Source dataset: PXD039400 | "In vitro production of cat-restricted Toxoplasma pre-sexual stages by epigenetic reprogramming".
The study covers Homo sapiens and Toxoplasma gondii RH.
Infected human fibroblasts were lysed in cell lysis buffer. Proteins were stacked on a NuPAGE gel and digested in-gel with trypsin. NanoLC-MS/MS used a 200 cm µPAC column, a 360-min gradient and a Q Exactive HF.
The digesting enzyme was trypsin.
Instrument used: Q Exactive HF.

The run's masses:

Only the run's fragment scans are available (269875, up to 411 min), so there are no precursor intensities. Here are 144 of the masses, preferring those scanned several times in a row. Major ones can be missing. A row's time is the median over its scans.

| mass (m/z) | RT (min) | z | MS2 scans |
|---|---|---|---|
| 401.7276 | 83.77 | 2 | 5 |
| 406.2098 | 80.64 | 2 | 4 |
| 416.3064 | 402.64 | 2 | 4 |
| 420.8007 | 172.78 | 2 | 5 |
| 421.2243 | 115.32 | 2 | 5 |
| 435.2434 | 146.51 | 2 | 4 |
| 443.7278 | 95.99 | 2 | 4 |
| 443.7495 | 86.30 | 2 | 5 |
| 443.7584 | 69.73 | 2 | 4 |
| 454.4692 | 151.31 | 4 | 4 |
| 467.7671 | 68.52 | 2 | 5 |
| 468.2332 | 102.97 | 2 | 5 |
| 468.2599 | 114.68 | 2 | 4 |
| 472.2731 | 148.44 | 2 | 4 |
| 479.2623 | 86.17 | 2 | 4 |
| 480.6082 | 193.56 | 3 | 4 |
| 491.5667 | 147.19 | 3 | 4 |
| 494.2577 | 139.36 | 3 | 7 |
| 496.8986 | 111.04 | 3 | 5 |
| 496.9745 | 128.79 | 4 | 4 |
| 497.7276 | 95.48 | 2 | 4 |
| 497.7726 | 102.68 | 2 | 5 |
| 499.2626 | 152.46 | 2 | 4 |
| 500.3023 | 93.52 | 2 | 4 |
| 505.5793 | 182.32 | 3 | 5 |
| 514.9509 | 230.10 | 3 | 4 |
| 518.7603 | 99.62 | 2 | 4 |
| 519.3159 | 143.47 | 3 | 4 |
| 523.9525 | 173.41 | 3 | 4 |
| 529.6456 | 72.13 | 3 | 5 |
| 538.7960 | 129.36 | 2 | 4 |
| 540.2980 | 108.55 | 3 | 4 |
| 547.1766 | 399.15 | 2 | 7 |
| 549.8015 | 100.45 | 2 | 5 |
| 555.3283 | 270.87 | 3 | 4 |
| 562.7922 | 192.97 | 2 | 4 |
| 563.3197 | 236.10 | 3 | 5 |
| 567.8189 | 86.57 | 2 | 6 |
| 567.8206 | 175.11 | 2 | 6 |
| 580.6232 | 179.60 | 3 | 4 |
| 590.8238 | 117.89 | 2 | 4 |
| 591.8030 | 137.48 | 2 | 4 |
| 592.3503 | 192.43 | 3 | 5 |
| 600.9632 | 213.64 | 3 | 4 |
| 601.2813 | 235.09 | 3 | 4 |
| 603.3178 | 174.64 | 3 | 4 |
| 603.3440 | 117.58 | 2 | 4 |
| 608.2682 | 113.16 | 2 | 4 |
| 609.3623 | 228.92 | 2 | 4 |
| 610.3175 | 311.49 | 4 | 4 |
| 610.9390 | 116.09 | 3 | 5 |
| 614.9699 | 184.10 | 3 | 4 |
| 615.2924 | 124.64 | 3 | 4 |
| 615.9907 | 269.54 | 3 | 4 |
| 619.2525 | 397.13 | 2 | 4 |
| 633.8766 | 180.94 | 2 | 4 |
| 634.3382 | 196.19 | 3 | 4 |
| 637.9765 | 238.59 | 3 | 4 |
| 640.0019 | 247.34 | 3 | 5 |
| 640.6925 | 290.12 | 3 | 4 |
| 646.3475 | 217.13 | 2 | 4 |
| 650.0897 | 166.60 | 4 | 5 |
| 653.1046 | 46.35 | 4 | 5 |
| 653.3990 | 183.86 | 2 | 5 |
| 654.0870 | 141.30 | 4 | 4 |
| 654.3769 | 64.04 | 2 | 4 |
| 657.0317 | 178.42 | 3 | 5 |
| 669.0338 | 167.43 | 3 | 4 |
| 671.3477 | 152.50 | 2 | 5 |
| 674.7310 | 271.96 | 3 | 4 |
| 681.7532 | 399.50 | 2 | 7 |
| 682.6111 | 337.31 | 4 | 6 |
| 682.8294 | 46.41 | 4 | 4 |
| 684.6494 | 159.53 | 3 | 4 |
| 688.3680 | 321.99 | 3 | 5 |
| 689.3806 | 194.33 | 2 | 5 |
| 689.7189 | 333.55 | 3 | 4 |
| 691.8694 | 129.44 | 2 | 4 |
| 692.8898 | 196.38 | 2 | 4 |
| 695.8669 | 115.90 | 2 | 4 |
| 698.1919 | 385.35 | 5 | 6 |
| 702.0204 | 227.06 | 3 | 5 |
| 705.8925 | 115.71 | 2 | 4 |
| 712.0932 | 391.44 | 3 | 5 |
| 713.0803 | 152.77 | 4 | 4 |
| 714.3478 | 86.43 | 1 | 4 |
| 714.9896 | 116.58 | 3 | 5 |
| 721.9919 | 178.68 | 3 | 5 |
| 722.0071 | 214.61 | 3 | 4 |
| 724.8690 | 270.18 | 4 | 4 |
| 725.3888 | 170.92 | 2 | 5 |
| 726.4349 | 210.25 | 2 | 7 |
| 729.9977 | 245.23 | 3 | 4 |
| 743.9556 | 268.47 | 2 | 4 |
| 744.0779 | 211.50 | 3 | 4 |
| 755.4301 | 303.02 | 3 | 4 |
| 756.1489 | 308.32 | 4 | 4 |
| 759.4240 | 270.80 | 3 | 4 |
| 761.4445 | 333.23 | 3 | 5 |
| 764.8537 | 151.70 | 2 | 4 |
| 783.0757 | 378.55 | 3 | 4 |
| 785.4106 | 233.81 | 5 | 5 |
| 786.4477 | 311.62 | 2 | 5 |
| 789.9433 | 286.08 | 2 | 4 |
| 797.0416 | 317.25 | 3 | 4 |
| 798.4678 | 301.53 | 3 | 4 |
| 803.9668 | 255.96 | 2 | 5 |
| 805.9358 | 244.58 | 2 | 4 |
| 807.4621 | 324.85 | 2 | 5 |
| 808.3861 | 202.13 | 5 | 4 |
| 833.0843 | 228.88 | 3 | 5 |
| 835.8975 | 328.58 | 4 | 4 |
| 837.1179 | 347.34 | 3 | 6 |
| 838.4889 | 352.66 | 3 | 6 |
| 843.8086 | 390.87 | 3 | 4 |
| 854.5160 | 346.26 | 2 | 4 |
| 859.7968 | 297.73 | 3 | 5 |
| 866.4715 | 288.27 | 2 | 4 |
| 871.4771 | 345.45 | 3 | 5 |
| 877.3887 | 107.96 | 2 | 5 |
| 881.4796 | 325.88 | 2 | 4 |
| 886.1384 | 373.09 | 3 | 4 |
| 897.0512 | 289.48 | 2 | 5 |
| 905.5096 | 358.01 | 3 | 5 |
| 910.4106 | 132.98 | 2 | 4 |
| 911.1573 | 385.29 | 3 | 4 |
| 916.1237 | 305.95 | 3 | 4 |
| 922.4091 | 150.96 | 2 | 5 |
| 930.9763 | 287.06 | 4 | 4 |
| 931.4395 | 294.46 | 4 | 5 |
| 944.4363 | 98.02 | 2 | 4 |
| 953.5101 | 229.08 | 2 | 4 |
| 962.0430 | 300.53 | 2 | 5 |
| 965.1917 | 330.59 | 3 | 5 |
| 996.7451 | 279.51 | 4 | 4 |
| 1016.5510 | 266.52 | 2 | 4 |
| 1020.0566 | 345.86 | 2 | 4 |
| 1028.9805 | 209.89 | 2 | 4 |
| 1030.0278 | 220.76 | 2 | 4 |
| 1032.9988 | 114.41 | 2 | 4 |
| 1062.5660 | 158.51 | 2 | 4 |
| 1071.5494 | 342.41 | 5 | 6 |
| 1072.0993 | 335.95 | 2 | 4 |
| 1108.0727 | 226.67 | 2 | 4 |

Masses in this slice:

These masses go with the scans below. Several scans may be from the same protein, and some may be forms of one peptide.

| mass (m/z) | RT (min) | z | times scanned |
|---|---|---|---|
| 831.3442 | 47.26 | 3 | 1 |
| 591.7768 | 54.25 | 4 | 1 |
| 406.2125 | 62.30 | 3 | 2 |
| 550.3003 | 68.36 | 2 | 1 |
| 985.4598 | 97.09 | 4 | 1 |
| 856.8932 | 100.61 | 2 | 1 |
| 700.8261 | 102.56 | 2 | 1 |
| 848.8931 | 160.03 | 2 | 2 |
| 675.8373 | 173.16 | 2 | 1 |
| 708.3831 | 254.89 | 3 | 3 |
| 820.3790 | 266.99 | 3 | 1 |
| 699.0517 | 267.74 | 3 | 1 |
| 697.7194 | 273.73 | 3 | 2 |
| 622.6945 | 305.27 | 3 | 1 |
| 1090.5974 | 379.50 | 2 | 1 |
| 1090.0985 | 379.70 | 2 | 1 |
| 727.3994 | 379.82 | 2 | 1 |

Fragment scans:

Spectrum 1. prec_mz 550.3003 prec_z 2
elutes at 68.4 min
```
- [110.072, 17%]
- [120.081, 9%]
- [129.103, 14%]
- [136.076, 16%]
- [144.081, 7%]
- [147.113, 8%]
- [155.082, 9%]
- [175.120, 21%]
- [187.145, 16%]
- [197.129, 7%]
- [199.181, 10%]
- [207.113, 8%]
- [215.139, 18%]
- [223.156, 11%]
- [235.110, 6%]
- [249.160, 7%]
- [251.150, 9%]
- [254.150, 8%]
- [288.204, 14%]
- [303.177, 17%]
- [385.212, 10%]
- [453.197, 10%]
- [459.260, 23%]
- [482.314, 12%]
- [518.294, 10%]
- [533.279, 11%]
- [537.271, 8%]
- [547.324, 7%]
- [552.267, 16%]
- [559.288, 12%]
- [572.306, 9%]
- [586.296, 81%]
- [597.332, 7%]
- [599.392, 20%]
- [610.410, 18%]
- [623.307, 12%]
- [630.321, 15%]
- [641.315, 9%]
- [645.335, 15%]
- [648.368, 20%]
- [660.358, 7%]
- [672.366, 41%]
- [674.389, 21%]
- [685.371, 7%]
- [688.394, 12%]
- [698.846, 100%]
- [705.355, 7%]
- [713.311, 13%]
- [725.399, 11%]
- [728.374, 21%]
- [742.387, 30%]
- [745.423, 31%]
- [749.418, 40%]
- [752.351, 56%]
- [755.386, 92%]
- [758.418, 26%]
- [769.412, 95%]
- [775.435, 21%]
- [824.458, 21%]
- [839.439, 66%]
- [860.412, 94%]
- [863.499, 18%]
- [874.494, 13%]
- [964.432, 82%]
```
Leading candidate: LFPGVPADQR (99%)
Explained peaks: F immonium at 120.081; y1 at 175.120; y2 at 303.177; y5 at 586.296; y6 at 685.371; y7 at 742.387; y8 at 839.439

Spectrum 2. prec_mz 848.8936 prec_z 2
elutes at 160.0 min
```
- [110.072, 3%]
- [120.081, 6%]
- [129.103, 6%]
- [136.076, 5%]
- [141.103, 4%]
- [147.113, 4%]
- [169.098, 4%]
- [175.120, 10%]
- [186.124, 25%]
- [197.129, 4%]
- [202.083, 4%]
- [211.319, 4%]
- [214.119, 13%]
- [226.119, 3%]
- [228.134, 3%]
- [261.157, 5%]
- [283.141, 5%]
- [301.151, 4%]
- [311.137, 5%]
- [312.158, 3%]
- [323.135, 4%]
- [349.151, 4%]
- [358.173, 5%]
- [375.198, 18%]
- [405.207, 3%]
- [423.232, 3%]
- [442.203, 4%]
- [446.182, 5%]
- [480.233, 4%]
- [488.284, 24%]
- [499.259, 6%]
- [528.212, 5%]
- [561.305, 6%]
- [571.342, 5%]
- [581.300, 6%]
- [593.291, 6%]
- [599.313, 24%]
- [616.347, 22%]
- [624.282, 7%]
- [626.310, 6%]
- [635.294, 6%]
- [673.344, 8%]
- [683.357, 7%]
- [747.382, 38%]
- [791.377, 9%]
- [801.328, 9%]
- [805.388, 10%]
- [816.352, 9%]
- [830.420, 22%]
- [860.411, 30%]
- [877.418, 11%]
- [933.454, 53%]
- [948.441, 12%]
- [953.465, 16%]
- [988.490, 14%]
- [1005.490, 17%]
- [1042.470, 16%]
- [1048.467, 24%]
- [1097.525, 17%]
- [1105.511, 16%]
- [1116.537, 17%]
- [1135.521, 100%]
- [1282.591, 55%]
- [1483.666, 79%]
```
Leading candidate: NVSNFSDWMQLNNK (99%)
Explained peaks: F immonium at 120.081; y1-H2O at 129.103; y1 at 147.113; a2 at 186.124; internal SN at 202.083; b2 at 214.119; internal LN at 228.134; y2 at 261.157; b3-H2O at 283.141; b3 at 301.151; internal SNF at 349.151; y3-NH3 at 358.173; y3 at 375.198; y4 at 488.284; y5-NH3 at 599.313; y5 at 616.347; y6 at 747.382; y7 at 933.454; y9 at 1135.521; y10 at 1282.591; y12 at 1483.666

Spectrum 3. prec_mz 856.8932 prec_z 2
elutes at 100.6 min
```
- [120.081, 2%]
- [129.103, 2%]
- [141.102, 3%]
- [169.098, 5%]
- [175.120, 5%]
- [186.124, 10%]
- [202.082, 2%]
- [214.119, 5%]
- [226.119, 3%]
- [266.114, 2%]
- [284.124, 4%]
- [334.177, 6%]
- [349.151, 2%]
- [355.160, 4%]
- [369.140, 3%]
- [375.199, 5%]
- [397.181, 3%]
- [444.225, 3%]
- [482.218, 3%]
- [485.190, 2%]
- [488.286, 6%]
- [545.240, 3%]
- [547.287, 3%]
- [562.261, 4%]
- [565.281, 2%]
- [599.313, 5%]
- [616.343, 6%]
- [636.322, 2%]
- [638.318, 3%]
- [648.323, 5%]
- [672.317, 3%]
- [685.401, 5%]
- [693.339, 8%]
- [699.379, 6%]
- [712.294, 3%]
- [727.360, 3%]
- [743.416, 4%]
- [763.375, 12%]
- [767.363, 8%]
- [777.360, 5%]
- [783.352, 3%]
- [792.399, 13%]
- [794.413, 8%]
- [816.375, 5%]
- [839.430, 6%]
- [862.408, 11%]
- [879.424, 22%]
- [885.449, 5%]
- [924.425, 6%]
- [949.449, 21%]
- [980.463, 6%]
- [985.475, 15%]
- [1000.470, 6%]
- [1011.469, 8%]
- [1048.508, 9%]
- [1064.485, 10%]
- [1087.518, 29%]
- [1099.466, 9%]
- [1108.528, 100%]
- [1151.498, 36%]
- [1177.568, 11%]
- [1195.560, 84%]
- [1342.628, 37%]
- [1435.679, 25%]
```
Relative to scan 2, this peptide measures about 16.00 Da heavier. Recurring here: that scan's b2, y3, y4 and y5. Moved by the same mass: scan 2's y6 to 763.375, y7 to 949.449, y9 to 1151.498.
Leading candidate: NVSNFSDWM[+15.9949]QLNNK (99%)
Explained peaks: F immonium at 120.081; y1-H2O at 129.103; a2 at 186.124; b2 at 214.119; b3-NH3 at 284.124; internal SNF at 349.151; y3 at 375.199; b4-H2O at 397.181; y4 at 488.286; b5-NH3 at 545.240; b5 at 562.261; y5-NH3 at 599.313; y5 at 616.343; y6-CH4SO at 699.379; y6 at 763.375; y7 at 949.449; y8 at 1064.485; y9-CH4SO at 1087.518; y9 at 1151.498

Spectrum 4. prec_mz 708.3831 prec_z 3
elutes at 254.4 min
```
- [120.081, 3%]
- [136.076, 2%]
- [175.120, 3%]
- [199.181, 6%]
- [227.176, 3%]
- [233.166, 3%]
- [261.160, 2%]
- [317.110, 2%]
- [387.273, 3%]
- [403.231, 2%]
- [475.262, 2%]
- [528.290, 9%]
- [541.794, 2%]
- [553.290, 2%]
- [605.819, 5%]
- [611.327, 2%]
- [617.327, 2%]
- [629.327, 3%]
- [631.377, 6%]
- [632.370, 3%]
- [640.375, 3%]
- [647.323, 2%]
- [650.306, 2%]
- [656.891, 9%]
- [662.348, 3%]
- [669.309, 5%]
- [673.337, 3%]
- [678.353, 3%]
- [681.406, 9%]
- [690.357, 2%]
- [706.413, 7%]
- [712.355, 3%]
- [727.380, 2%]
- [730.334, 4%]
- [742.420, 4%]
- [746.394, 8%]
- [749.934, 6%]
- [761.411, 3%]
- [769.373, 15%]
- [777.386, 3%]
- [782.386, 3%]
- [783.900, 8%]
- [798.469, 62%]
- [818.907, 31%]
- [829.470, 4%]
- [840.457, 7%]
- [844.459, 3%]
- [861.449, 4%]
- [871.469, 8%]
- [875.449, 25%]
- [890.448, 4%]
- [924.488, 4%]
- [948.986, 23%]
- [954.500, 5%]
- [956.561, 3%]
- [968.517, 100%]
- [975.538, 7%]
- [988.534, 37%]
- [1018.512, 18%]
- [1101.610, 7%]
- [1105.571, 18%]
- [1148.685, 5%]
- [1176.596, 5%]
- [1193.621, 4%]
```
Leading candidate: LIFIVDVW[+31.9898]HPELTPQQR (85%)
Explained peaks: F immonium at 120.081; y1 at 175.120; a2 at 199.181; b2 at 227.176; internal IF-CO at 233.166; internal IF at 261.160; y4 at 528.290; y9(2+) at 553.290; y5-H2O at 611.327; y5 at 629.327; y6 at 742.420; y12(2+) at 769.373; y13(2+) at 818.907; y7 at 871.469; y14(2+) at 875.449; y15(2+) at 948.986; y8 at 968.517; y9 at 1105.571

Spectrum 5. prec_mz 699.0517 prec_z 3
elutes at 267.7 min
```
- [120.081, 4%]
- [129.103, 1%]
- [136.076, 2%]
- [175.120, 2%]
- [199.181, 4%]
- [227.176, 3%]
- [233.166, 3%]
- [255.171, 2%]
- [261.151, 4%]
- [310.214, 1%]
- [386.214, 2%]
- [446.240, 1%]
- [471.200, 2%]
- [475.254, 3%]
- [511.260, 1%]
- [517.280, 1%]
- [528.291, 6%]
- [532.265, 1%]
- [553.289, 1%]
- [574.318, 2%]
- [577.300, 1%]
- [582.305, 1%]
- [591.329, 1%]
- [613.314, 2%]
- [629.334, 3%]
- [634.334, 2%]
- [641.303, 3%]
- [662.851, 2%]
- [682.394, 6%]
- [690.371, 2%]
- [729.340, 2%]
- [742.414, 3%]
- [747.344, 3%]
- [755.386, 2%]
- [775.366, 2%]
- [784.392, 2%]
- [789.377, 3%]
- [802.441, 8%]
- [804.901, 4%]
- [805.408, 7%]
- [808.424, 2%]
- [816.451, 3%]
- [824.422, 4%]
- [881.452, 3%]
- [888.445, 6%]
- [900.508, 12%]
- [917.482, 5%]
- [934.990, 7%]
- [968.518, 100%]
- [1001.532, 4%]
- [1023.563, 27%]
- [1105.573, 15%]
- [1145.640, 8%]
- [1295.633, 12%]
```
Relative to scan 4, this peptide measures about 27.99 Da lighter. The peaks in common include that scan's b2, y1, y4, y5, y6, y8, y9 and y9(2+). Moved by the same mass, divided by the ion's charge: scan 4's y12(2+) to 755.386, y13(2+) to 804.901, y15(2+) to 934.990.
Leading candidate: LIFIVDVW[+3.9949]HPELTPQQR (90%)
Explained peaks: F immonium at 120.081; y1 at 175.120; a2 at 199.181; b2 at 227.176; internal FIVD at 475.254; y4-NH3 at 511.260; y4 at 528.291; y9(2+) at 553.289; y5 at 629.334; y6 at 742.414; y12(2+) at 755.386; y13(2+) at 804.901; y13(2+) M+1 at 805.408; y15(2+) at 934.990; y8 at 968.518; y9 at 1105.573; y10 at 1295.633

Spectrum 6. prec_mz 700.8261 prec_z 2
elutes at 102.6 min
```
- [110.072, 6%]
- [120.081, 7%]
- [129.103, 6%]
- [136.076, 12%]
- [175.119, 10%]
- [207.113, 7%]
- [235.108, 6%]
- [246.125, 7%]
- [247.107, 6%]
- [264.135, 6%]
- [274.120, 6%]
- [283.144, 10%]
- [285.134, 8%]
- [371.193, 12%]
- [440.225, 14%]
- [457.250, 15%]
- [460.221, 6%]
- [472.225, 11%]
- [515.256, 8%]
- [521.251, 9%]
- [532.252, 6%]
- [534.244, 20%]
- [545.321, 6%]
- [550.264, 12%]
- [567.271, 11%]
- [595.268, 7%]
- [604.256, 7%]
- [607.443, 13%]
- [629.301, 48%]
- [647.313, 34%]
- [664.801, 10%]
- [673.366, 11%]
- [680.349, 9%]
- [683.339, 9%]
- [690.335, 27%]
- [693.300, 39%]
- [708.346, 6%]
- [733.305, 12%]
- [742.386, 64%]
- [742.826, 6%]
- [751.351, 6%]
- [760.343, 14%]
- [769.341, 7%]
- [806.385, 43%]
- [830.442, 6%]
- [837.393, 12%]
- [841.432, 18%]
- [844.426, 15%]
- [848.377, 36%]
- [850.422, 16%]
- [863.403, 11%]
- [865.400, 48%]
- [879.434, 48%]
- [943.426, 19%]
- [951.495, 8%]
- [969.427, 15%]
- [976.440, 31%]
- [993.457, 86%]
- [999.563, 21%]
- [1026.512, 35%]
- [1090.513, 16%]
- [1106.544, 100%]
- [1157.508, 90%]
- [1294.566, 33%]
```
Leading candidate: FYFHLGDAM[+15.9949]QR (99%)
Explained peaks: H immonium at 110.072; F immonium at 120.081; Y immonium at 136.076; y1 at 175.119; a2 at 283.144; y8-CH4SO(2+) at 440.225; y4-CH4SO at 457.250; y8(2+) at 472.225; y4 at 521.251; a4 at 567.271; b4 at 595.268; y6-CH4SO at 629.301; b5-H2O at 690.335; y6 at 693.300; b5 at 708.346; y7-CH4SO at 742.386; y7 at 806.385; y9-CH4SO at 1026.512; y9 at 1090.513

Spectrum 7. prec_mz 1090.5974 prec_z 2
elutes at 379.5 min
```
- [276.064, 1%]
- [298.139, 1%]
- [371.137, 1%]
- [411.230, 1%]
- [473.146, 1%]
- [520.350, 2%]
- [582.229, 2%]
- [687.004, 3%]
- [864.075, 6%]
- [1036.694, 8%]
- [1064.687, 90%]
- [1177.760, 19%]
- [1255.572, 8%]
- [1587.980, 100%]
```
Leading candidate: DC[+57.0215]NTTPEALLPPLLVLISGR selected as M+1 (60%)
Explained peaks: b2 at 276.064; internal PEA at 298.139; b4-H2O at 473.146; internal PPLLV at 520.350; y10 at 1064.687; y11 at 1177.760; y15 at 1587.980

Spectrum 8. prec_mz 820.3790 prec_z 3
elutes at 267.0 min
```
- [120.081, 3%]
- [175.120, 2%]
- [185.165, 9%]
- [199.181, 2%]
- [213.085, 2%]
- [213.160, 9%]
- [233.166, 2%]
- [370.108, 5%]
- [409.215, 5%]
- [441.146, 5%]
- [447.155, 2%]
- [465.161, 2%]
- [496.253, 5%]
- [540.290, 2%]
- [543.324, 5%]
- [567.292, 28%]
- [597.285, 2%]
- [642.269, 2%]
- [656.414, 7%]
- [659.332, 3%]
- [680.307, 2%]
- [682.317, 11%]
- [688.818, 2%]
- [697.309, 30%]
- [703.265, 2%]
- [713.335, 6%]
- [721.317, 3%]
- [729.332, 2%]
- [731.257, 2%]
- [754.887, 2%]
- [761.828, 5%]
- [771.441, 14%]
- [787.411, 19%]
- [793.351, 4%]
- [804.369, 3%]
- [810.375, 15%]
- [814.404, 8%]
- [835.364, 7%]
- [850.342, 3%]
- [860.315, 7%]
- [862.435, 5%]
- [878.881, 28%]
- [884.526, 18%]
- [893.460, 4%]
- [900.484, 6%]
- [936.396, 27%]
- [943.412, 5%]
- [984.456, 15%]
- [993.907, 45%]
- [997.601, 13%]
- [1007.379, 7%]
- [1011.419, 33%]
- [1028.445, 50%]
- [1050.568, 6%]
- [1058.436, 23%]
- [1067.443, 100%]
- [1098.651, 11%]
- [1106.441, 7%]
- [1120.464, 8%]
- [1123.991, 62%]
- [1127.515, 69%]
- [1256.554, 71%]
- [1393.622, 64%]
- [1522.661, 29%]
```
Leading candidate: VLIFDDSFEHEVW[+31.9898]QDASSFR (90%)
Explained peaks: F immonium at 120.081; y1 at 175.120; a2 at 185.165; b2 at 213.160; y3 at 409.215; internal FDDS at 465.161; y4 at 496.253; y5 at 567.292; y6 at 682.317; y11(2+) at 697.309; y12(2+) at 761.828; y7-NH3 at 793.351; y7 at 810.375; y13(2+) at 835.364; y14(2+) at 878.881; y15(2+) at 936.396; y16(2+) at 993.907; y8-NH3 at 1011.419; y8 at 1028.445; y17-H2O(2+) at 1058.436; y17(2+) at 1067.443; y18(2+) at 1123.991; y9 at 1127.515; y10 at 1256.554; y11 at 1393.622; y12 at 1522.661

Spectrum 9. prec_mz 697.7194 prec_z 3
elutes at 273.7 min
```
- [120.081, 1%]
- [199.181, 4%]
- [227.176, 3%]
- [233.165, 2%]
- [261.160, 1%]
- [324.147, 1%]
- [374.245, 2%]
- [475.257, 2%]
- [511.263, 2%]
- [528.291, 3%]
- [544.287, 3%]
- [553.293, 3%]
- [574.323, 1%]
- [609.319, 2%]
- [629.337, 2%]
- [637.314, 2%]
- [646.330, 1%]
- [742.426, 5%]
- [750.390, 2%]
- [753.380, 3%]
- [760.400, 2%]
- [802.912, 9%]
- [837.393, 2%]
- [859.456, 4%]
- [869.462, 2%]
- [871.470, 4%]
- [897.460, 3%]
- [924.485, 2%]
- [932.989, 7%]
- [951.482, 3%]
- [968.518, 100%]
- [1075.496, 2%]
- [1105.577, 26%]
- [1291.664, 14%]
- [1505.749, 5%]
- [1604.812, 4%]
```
Compared with scan 5, the neutral mass is about 4.00 Da lighter. Recurring here: scan 5's b2, y4, y5, y6, y8, y9 and y9(2+). Shifted by that mass, divided by the ion's charge: scan 5's y10 to 1291.664, y12(2+) to 753.380, y13(2+) to 802.912, y15(2+) to 932.989.
Leading candidate: LIFIVDVWHPELTPQQR (99%)
Explained peaks: F immonium at 120.081; a2 at 199.181; b2 at 227.176; internal IF-CO at 233.165; internal IF at 261.160; internal WH at 324.147; b3 at 374.245; internal FIVD at 475.257; y4-NH3 at 511.263; y4 at 528.291; y9-H2O(2+) at 544.287; y9(2+) at 553.293; y5 at 629.337; y10(2+) at 646.330; y6 at 742.426; y12(2+) at 753.380; y13(2+) at 802.912; y14(2+) at 859.456; y7 at 871.470; y15-NH3(2+) at 924.485; y15(2+) at 932.989; y8-NH3 at 951.482; y8 at 968.518; y9 at 1105.577; y10 at 1291.664; y12 at 1505.749; y13 at 1604.812

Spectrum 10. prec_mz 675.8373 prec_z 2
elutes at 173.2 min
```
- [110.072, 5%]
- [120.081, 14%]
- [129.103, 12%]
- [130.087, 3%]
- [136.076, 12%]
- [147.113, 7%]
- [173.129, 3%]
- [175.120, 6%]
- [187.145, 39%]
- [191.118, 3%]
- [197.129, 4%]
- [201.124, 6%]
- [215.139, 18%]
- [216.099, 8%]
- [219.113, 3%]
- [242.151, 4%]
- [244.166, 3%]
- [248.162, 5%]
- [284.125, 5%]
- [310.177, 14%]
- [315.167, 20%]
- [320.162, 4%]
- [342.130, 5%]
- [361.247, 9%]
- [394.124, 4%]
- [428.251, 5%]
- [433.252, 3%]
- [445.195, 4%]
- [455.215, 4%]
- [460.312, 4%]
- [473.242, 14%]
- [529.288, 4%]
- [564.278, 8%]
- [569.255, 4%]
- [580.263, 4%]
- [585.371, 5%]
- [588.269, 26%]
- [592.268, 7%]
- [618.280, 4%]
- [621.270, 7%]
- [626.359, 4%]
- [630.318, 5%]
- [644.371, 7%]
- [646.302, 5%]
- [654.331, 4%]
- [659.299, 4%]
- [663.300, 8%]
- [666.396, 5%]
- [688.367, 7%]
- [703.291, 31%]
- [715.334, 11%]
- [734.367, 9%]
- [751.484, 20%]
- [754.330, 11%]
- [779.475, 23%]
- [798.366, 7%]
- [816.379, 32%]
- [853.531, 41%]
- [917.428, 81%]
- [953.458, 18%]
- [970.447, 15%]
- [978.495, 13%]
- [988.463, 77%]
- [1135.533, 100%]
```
Leading candidate: TLFATLDDYYK selected as M+1 (99%)
Explained peaks: F immonium at 120.081; y1-H2O at 129.103; y1-NH3 at 130.087; Y immonium at 136.076; y1 at 147.113; a2 at 187.145; internal FA-CO at 191.118; b2-H2O at 197.129; b2 at 215.139; internal FA at 219.113; y2 at 310.177; internal FAT at 320.162; internal DDY at 394.124; internal TLDD at 445.195; y3 at 473.242; y4 at 588.269; y5 at 703.291; y6-H2O at 798.366; y6 at 816.379; y7 at 917.428; y8-H2O at 970.447; y8 at 988.463; y9 at 1135.533

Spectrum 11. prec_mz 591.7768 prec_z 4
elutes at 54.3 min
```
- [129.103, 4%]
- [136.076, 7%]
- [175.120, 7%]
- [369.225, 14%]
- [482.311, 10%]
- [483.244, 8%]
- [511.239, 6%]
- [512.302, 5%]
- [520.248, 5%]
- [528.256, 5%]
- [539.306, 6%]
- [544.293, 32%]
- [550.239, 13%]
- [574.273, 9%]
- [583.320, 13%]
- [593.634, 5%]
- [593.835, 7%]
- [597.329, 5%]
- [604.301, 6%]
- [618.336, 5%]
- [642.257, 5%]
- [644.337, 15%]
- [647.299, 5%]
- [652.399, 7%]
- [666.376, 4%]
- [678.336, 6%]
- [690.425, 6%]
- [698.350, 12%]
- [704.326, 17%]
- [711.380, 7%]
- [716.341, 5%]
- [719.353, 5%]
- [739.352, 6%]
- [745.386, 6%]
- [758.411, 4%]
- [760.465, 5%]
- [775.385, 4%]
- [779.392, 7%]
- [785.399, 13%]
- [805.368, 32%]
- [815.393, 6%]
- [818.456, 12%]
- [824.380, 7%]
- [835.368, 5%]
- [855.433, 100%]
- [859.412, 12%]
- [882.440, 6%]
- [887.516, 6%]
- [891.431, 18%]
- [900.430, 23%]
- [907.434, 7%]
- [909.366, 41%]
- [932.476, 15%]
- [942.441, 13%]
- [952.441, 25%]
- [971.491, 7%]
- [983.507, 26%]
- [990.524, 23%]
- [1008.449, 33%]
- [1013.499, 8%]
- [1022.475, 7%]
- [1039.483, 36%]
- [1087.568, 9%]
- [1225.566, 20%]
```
Leading candidate: YSIM[+15.9949]HPGTHVWPHTGPTNC[+57.0215]R (90%)
Explained peaks: Y immonium at 136.076; y1 at 175.120; y9-H2O(2+) at 511.239; y9(2+) at 520.248; y4 at 550.239; y5 at 647.299; y6 at 704.326; y7 at 805.368; b15(2+) at 859.412; y8 at 942.441; b9-H2O at 1022.475; y9 at 1039.483; y10 at 1225.566

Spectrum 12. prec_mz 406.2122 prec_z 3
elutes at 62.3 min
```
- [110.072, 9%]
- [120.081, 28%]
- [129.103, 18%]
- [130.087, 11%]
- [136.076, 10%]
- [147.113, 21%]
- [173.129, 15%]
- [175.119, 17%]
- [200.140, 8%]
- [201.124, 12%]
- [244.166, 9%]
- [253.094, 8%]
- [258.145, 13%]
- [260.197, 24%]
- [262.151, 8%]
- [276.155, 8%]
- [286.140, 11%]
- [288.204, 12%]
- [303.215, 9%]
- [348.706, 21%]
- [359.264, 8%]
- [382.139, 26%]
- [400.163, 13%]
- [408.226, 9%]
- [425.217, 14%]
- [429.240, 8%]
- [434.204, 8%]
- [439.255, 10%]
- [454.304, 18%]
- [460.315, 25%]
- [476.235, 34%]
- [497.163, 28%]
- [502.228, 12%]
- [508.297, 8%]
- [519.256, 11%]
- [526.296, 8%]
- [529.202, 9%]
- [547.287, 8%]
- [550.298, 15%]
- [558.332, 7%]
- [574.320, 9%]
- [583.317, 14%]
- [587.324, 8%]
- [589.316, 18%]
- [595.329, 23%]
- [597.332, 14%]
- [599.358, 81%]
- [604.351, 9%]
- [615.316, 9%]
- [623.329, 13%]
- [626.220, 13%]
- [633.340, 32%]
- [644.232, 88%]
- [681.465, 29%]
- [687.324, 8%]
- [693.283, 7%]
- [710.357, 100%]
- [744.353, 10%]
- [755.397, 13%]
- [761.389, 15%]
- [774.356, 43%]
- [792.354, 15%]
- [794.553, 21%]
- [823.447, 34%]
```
Leading candidate: FDHEDITVIK (99%)
Explained peaks: H immonium at 110.072; F immonium at 120.081; y1-H2O at 129.103; y1-NH3 at 130.087; y1 at 147.113; y2 at 260.197; y3 at 359.264; internal DHE at 382.139; b3 at 400.163; y4 at 460.315; internal DHED at 497.163; b4 at 529.202; b5-H2O at 626.220; b5 at 644.232

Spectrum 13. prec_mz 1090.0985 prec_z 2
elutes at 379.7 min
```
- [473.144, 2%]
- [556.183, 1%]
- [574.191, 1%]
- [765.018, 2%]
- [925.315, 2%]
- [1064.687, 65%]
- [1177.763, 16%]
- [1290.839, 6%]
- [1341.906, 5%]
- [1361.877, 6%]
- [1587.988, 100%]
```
Leading candidate: DC[+57.0215]NTTPEALLPPLLVLISGR (90%)
Explained peaks: b4-H2O at 473.144; b5-H2O at 574.191; y10 at 1064.687; y11 at 1177.763; y12 at 1290.839; y13 at 1361.877; y15 at 1587.988

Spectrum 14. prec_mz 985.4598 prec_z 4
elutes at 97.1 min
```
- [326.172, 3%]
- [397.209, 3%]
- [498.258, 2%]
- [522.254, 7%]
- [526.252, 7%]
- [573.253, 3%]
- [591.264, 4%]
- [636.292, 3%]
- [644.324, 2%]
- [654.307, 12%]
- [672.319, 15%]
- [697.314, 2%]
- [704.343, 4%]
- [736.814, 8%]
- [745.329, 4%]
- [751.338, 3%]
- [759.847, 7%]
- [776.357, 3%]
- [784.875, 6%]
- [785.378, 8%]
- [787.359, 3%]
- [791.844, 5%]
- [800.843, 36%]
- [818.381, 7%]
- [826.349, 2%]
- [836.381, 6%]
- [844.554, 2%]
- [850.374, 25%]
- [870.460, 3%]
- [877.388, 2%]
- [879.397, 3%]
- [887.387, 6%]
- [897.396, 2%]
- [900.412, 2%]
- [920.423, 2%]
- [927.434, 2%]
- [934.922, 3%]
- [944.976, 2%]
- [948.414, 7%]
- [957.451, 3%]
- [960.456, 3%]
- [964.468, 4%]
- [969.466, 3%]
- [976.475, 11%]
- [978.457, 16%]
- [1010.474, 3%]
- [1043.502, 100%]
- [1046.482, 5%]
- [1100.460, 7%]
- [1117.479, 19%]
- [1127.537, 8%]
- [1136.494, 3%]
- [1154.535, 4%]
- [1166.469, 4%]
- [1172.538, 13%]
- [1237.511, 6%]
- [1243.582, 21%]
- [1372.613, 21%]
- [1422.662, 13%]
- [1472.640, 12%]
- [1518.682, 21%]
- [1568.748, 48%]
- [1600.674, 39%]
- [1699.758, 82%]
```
Leading candidate: STSEPAVPPEEAEPHTEPEEQVPVEAEPQNIEDEAK (90%)
Explained peaks: internal PVE at 326.172; internal EPAV at 397.209; y9(2+) at 522.254; internal PVEAE at 526.252; b6 at 573.253; y5 at 591.264; a7 at 644.324; b7-H2O at 654.307; b7 at 672.319; internal PQNIED at 697.314; y6 at 704.343; y14-NH3(2+) at 776.357; y14(2+) at 784.875; y14(2+) M+1 at 785.378; y7 at 818.381; y9 at 1043.502; b21(2+) at 1136.494; y10-H2O at 1154.535; y10 at 1172.538; y11 at 1243.582; y12 at 1372.613; y14 at 1568.748

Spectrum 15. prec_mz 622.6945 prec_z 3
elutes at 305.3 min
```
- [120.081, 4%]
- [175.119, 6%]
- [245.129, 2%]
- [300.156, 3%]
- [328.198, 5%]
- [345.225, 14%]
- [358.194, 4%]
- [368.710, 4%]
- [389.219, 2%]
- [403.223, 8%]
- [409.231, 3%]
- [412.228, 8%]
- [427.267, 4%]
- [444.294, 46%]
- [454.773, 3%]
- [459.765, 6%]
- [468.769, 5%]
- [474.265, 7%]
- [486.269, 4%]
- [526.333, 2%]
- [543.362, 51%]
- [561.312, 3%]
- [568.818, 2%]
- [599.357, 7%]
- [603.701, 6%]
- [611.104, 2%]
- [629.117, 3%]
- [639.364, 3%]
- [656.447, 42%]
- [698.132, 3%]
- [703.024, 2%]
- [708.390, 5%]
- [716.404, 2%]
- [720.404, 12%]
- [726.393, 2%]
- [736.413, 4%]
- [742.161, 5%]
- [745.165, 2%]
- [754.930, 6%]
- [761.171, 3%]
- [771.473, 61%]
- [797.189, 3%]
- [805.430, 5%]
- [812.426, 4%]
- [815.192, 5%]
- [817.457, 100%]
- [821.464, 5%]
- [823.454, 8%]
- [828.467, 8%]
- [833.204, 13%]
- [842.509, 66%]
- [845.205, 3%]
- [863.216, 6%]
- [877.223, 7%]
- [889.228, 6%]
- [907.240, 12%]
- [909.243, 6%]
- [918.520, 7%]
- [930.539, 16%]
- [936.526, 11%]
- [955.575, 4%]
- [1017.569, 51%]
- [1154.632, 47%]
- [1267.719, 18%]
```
Leading candidate: LPFLQIHSLPVFALDR (99%)
Explained peaks: F immonium at 120.081; y1 at 175.119; internal PF at 245.129; internal ALD at 300.156; internal FLQ at 389.219; y3 at 403.223; y7(2+) at 409.231; b8-H2O(2+) at 459.765; b8(2+) at 468.769; y4 at 474.265; internal PFLQ at 486.269; y10-H2O(2+) at 568.818; b5 at 599.357; y6 at 720.404; internal PFLQIH at 736.413; y13(2+) at 754.930; y7 at 817.457; y14(2+) at 828.467; b8-H2O at 918.520; y8 at 930.539; b8 at 936.526; y9 at 1017.569; y10 at 1154.632; y11 at 1267.719

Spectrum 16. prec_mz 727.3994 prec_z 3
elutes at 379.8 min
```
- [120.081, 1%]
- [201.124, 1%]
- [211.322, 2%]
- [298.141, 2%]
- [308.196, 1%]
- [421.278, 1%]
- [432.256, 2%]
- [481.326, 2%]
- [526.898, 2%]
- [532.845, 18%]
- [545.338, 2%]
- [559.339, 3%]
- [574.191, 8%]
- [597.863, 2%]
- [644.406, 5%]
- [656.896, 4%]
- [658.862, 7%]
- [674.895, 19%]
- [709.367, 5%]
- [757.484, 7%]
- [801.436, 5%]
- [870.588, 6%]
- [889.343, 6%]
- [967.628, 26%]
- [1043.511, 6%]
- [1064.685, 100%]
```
Leading candidate: DC[+57.0215]NTTPEALLPPLLVLISGR selected as M+1 (90%)
Explained peaks: internal IS at 201.124; internal PEA at 298.141; internal LPP at 308.196; internal LLPP at 421.278; y4 at 432.256; y10(2+) at 532.845; y5 at 545.338; b5-H2O at 574.191; y6 at 644.406; y7 at 757.484; y8 at 870.588; b8 at 889.343; y9 at 967.628; y10 at 1064.685

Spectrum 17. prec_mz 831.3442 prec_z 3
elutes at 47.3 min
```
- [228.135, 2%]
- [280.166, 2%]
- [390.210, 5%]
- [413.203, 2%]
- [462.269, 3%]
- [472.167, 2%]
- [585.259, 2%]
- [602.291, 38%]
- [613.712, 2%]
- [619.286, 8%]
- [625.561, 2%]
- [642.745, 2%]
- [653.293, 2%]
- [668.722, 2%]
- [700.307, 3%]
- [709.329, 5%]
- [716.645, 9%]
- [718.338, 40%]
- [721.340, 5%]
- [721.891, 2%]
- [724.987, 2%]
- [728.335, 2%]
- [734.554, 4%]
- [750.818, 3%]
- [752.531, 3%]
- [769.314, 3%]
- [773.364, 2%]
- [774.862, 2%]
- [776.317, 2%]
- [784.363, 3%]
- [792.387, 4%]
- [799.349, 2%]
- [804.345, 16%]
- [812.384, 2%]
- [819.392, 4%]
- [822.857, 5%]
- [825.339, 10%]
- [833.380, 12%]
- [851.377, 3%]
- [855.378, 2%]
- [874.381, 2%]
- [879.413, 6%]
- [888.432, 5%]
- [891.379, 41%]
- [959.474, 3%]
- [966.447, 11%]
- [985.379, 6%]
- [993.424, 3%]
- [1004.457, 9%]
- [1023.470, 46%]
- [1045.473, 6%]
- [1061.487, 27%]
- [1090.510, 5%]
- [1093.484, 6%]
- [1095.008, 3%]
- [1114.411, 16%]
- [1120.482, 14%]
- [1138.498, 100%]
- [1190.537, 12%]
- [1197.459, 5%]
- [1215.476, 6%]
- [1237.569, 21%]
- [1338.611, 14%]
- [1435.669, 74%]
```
Leading candidate: LADHSEGDC[+57.0215]ETSEGLSSDPDSQR (99%)
Explained peaks: y3 at 390.210; y5-NH3 at 585.259; y5 at 602.291; b12-H2O(2+) at 642.745; b6 at 653.293; y7 at 804.345; b8 at 825.339; y8 at 891.379; b9 at 985.379; y9 at 1004.457; y10 at 1061.487; b10 at 1114.411; y11 at 1190.537; b11-H2O at 1197.459; b11 at 1215.476

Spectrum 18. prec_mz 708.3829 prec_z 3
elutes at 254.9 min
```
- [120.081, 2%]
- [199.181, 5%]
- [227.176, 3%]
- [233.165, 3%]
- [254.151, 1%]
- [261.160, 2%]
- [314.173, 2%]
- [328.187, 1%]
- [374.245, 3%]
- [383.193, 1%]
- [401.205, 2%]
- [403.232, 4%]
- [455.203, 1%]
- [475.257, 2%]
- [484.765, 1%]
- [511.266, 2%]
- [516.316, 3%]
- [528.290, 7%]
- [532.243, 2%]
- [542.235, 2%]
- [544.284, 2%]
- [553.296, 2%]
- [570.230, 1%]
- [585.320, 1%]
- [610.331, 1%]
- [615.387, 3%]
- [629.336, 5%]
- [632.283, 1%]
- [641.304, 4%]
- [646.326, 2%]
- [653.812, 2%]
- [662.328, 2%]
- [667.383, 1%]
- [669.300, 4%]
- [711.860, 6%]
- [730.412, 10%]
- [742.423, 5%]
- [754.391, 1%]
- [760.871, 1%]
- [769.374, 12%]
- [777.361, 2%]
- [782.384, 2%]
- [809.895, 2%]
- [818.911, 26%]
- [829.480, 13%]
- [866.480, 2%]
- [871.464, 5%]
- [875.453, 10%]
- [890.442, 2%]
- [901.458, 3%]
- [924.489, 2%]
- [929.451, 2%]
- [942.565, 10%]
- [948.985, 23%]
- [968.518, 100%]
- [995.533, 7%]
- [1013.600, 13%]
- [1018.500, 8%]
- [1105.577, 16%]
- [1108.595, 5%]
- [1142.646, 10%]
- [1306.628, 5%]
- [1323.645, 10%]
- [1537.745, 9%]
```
The same precursor as scan 4. Shared peaks include scan 4's y7, y8, y9, y9(2+), y12(2+), y13(2+), y14(2+) and y15(2+).
Leading candidate: LIFIVDVW[+31.9898]HPELTPQQR (90%)
Explained peaks: F immonium at 120.081; a2 at 199.181; b2 at 227.176; internal IF-CO at 233.165; internal IF at 261.160; internal VDV at 314.173; internal IVD at 328.187; b3 at 374.245; internal VW[+31.9898]H at 455.203; internal FIVD at 475.257; y8(2+) at 484.765; y4-NH3 at 511.266; y4 at 528.290; internal VDVW[+31.9898] at 532.243; y9-H2O(2+) at 544.284; y9(2+) at 553.296; internal DVW[+31.9898]H at 570.230; y5 at 629.336; y10-NH3(2+) at 653.812; y10(2+) at 662.328; y11(2+) at 711.860; y6 at 742.423; y12(2+) at 769.374; y13(2+) at 818.911; y7 at 871.464; y14(2+) at 875.453; y15(2+) at 948.985; y8 at 968.518; y9 at 1105.577; y10-NH3 at 1306.628; y10 at 1323.645; y12 at 1537.745

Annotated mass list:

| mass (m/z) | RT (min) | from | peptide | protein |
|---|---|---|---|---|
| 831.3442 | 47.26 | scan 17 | LADHSEGDC[+57.0215]ETSEGLSSDPDSQR | Chitobiosyldiphosphodolichol beta-mannosyltransferase (A0A7J6K3Z1) |
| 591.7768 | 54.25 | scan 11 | YSIM[+15.9949]HPGTHVWPHTGPTNC[+57.0215]R | ASPH |
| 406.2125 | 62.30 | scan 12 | FDHEDITVIK | FUN14 family domain-containing protein (B9PK23) |
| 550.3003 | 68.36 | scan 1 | LFPGVPADQR | Chitobiosyldiphosphodolichol beta-mannosyltransferase (A0A7J6K3Z1) |
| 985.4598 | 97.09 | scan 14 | STSEPAVPPEEAEPHTEPEEQVPVEAEPQNIEDEAK | ASPH |
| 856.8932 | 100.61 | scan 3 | NVSNFSDWM[+15.9949]QLNNK | FUN14 family domain-containing protein (B9PK23) |
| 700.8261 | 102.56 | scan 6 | FYFHLGDAM[+15.9949]QR | ASPH |
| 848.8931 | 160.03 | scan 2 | NVSNFSDWMQLNNK | FUN14 family domain-containing protein (B9PK23) |
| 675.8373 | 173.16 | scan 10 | TLFATLDDYYK selected as M+1 | Chitobiosyldiphosphodolichol beta-mannosyltransferase (A0A7J6K3Z1) |
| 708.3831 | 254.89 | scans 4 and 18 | LIFIVDVW[+31.9898]HPELTPQQR | ASPH |
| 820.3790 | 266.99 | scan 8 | VLIFDDSFEHEVW[+31.9898]QDASSFR | ASPH |
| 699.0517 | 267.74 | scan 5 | LIFIVDVW[+3.9949]HPELTPQQR | ASPH |
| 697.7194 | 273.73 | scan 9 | LIFIVDVWHPELTPQQR | ASPH |
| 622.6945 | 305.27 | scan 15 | LPFLQIHSLPVFALDR | Chitobiosyldiphosphodolichol beta-mannosyltransferase (A0A7J6K3Z1) |
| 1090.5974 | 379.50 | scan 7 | DC[+57.0215]NTTPEALLPPLLVLISGR selected as M+1 (uncertain) | Chitobiosyldiphosphodolichol beta-mannosyltransferase (A0A7J6K3Z1), if the peptide is right |
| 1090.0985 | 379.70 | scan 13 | DC[+57.0215]NTTPEALLPPLLVLISGR | Chitobiosyldiphosphodolichol beta-mannosyltransferase (A0A7J6K3Z1) |
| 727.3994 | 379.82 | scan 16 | DC[+57.0215]NTTPEALLPPLLVLISGR selected as M+1 | Chitobiosyldiphosphodolichol beta-mannosyltransferase (A0A7J6K3Z1) |

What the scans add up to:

- Scans 1, 10, 13, 15, 16 and 17: 5 peptides of Chitobiosyldiphosphodolichol beta-mannosyltransferase (TGRH88_074940, A0A7J6K3Z1, Toxoplasma gondii). These scans cover residues 215-230, 467-489, 514-523, 673-692 and 715-725 of its 931 residues. Scan 7 may belong here too.
- Scans 2, 3 and 12: 2 peptides of FUN14 family domain-containing protein (BN1205_095690, B9PK23, Toxoplasma gondii). These scans cover residues 57-70 and 146-155 of its 184 residues.
- Scans 4, 5, 6, 8, 9, 11, 14 and 18: 5 peptides of Aspartyl/asparaginyl beta-hydroxylase (ASPH, Q12797, Homo sapiens). These scans cover residues 113-148, 527-537, 667-686 and 716-752 of its 758 residues.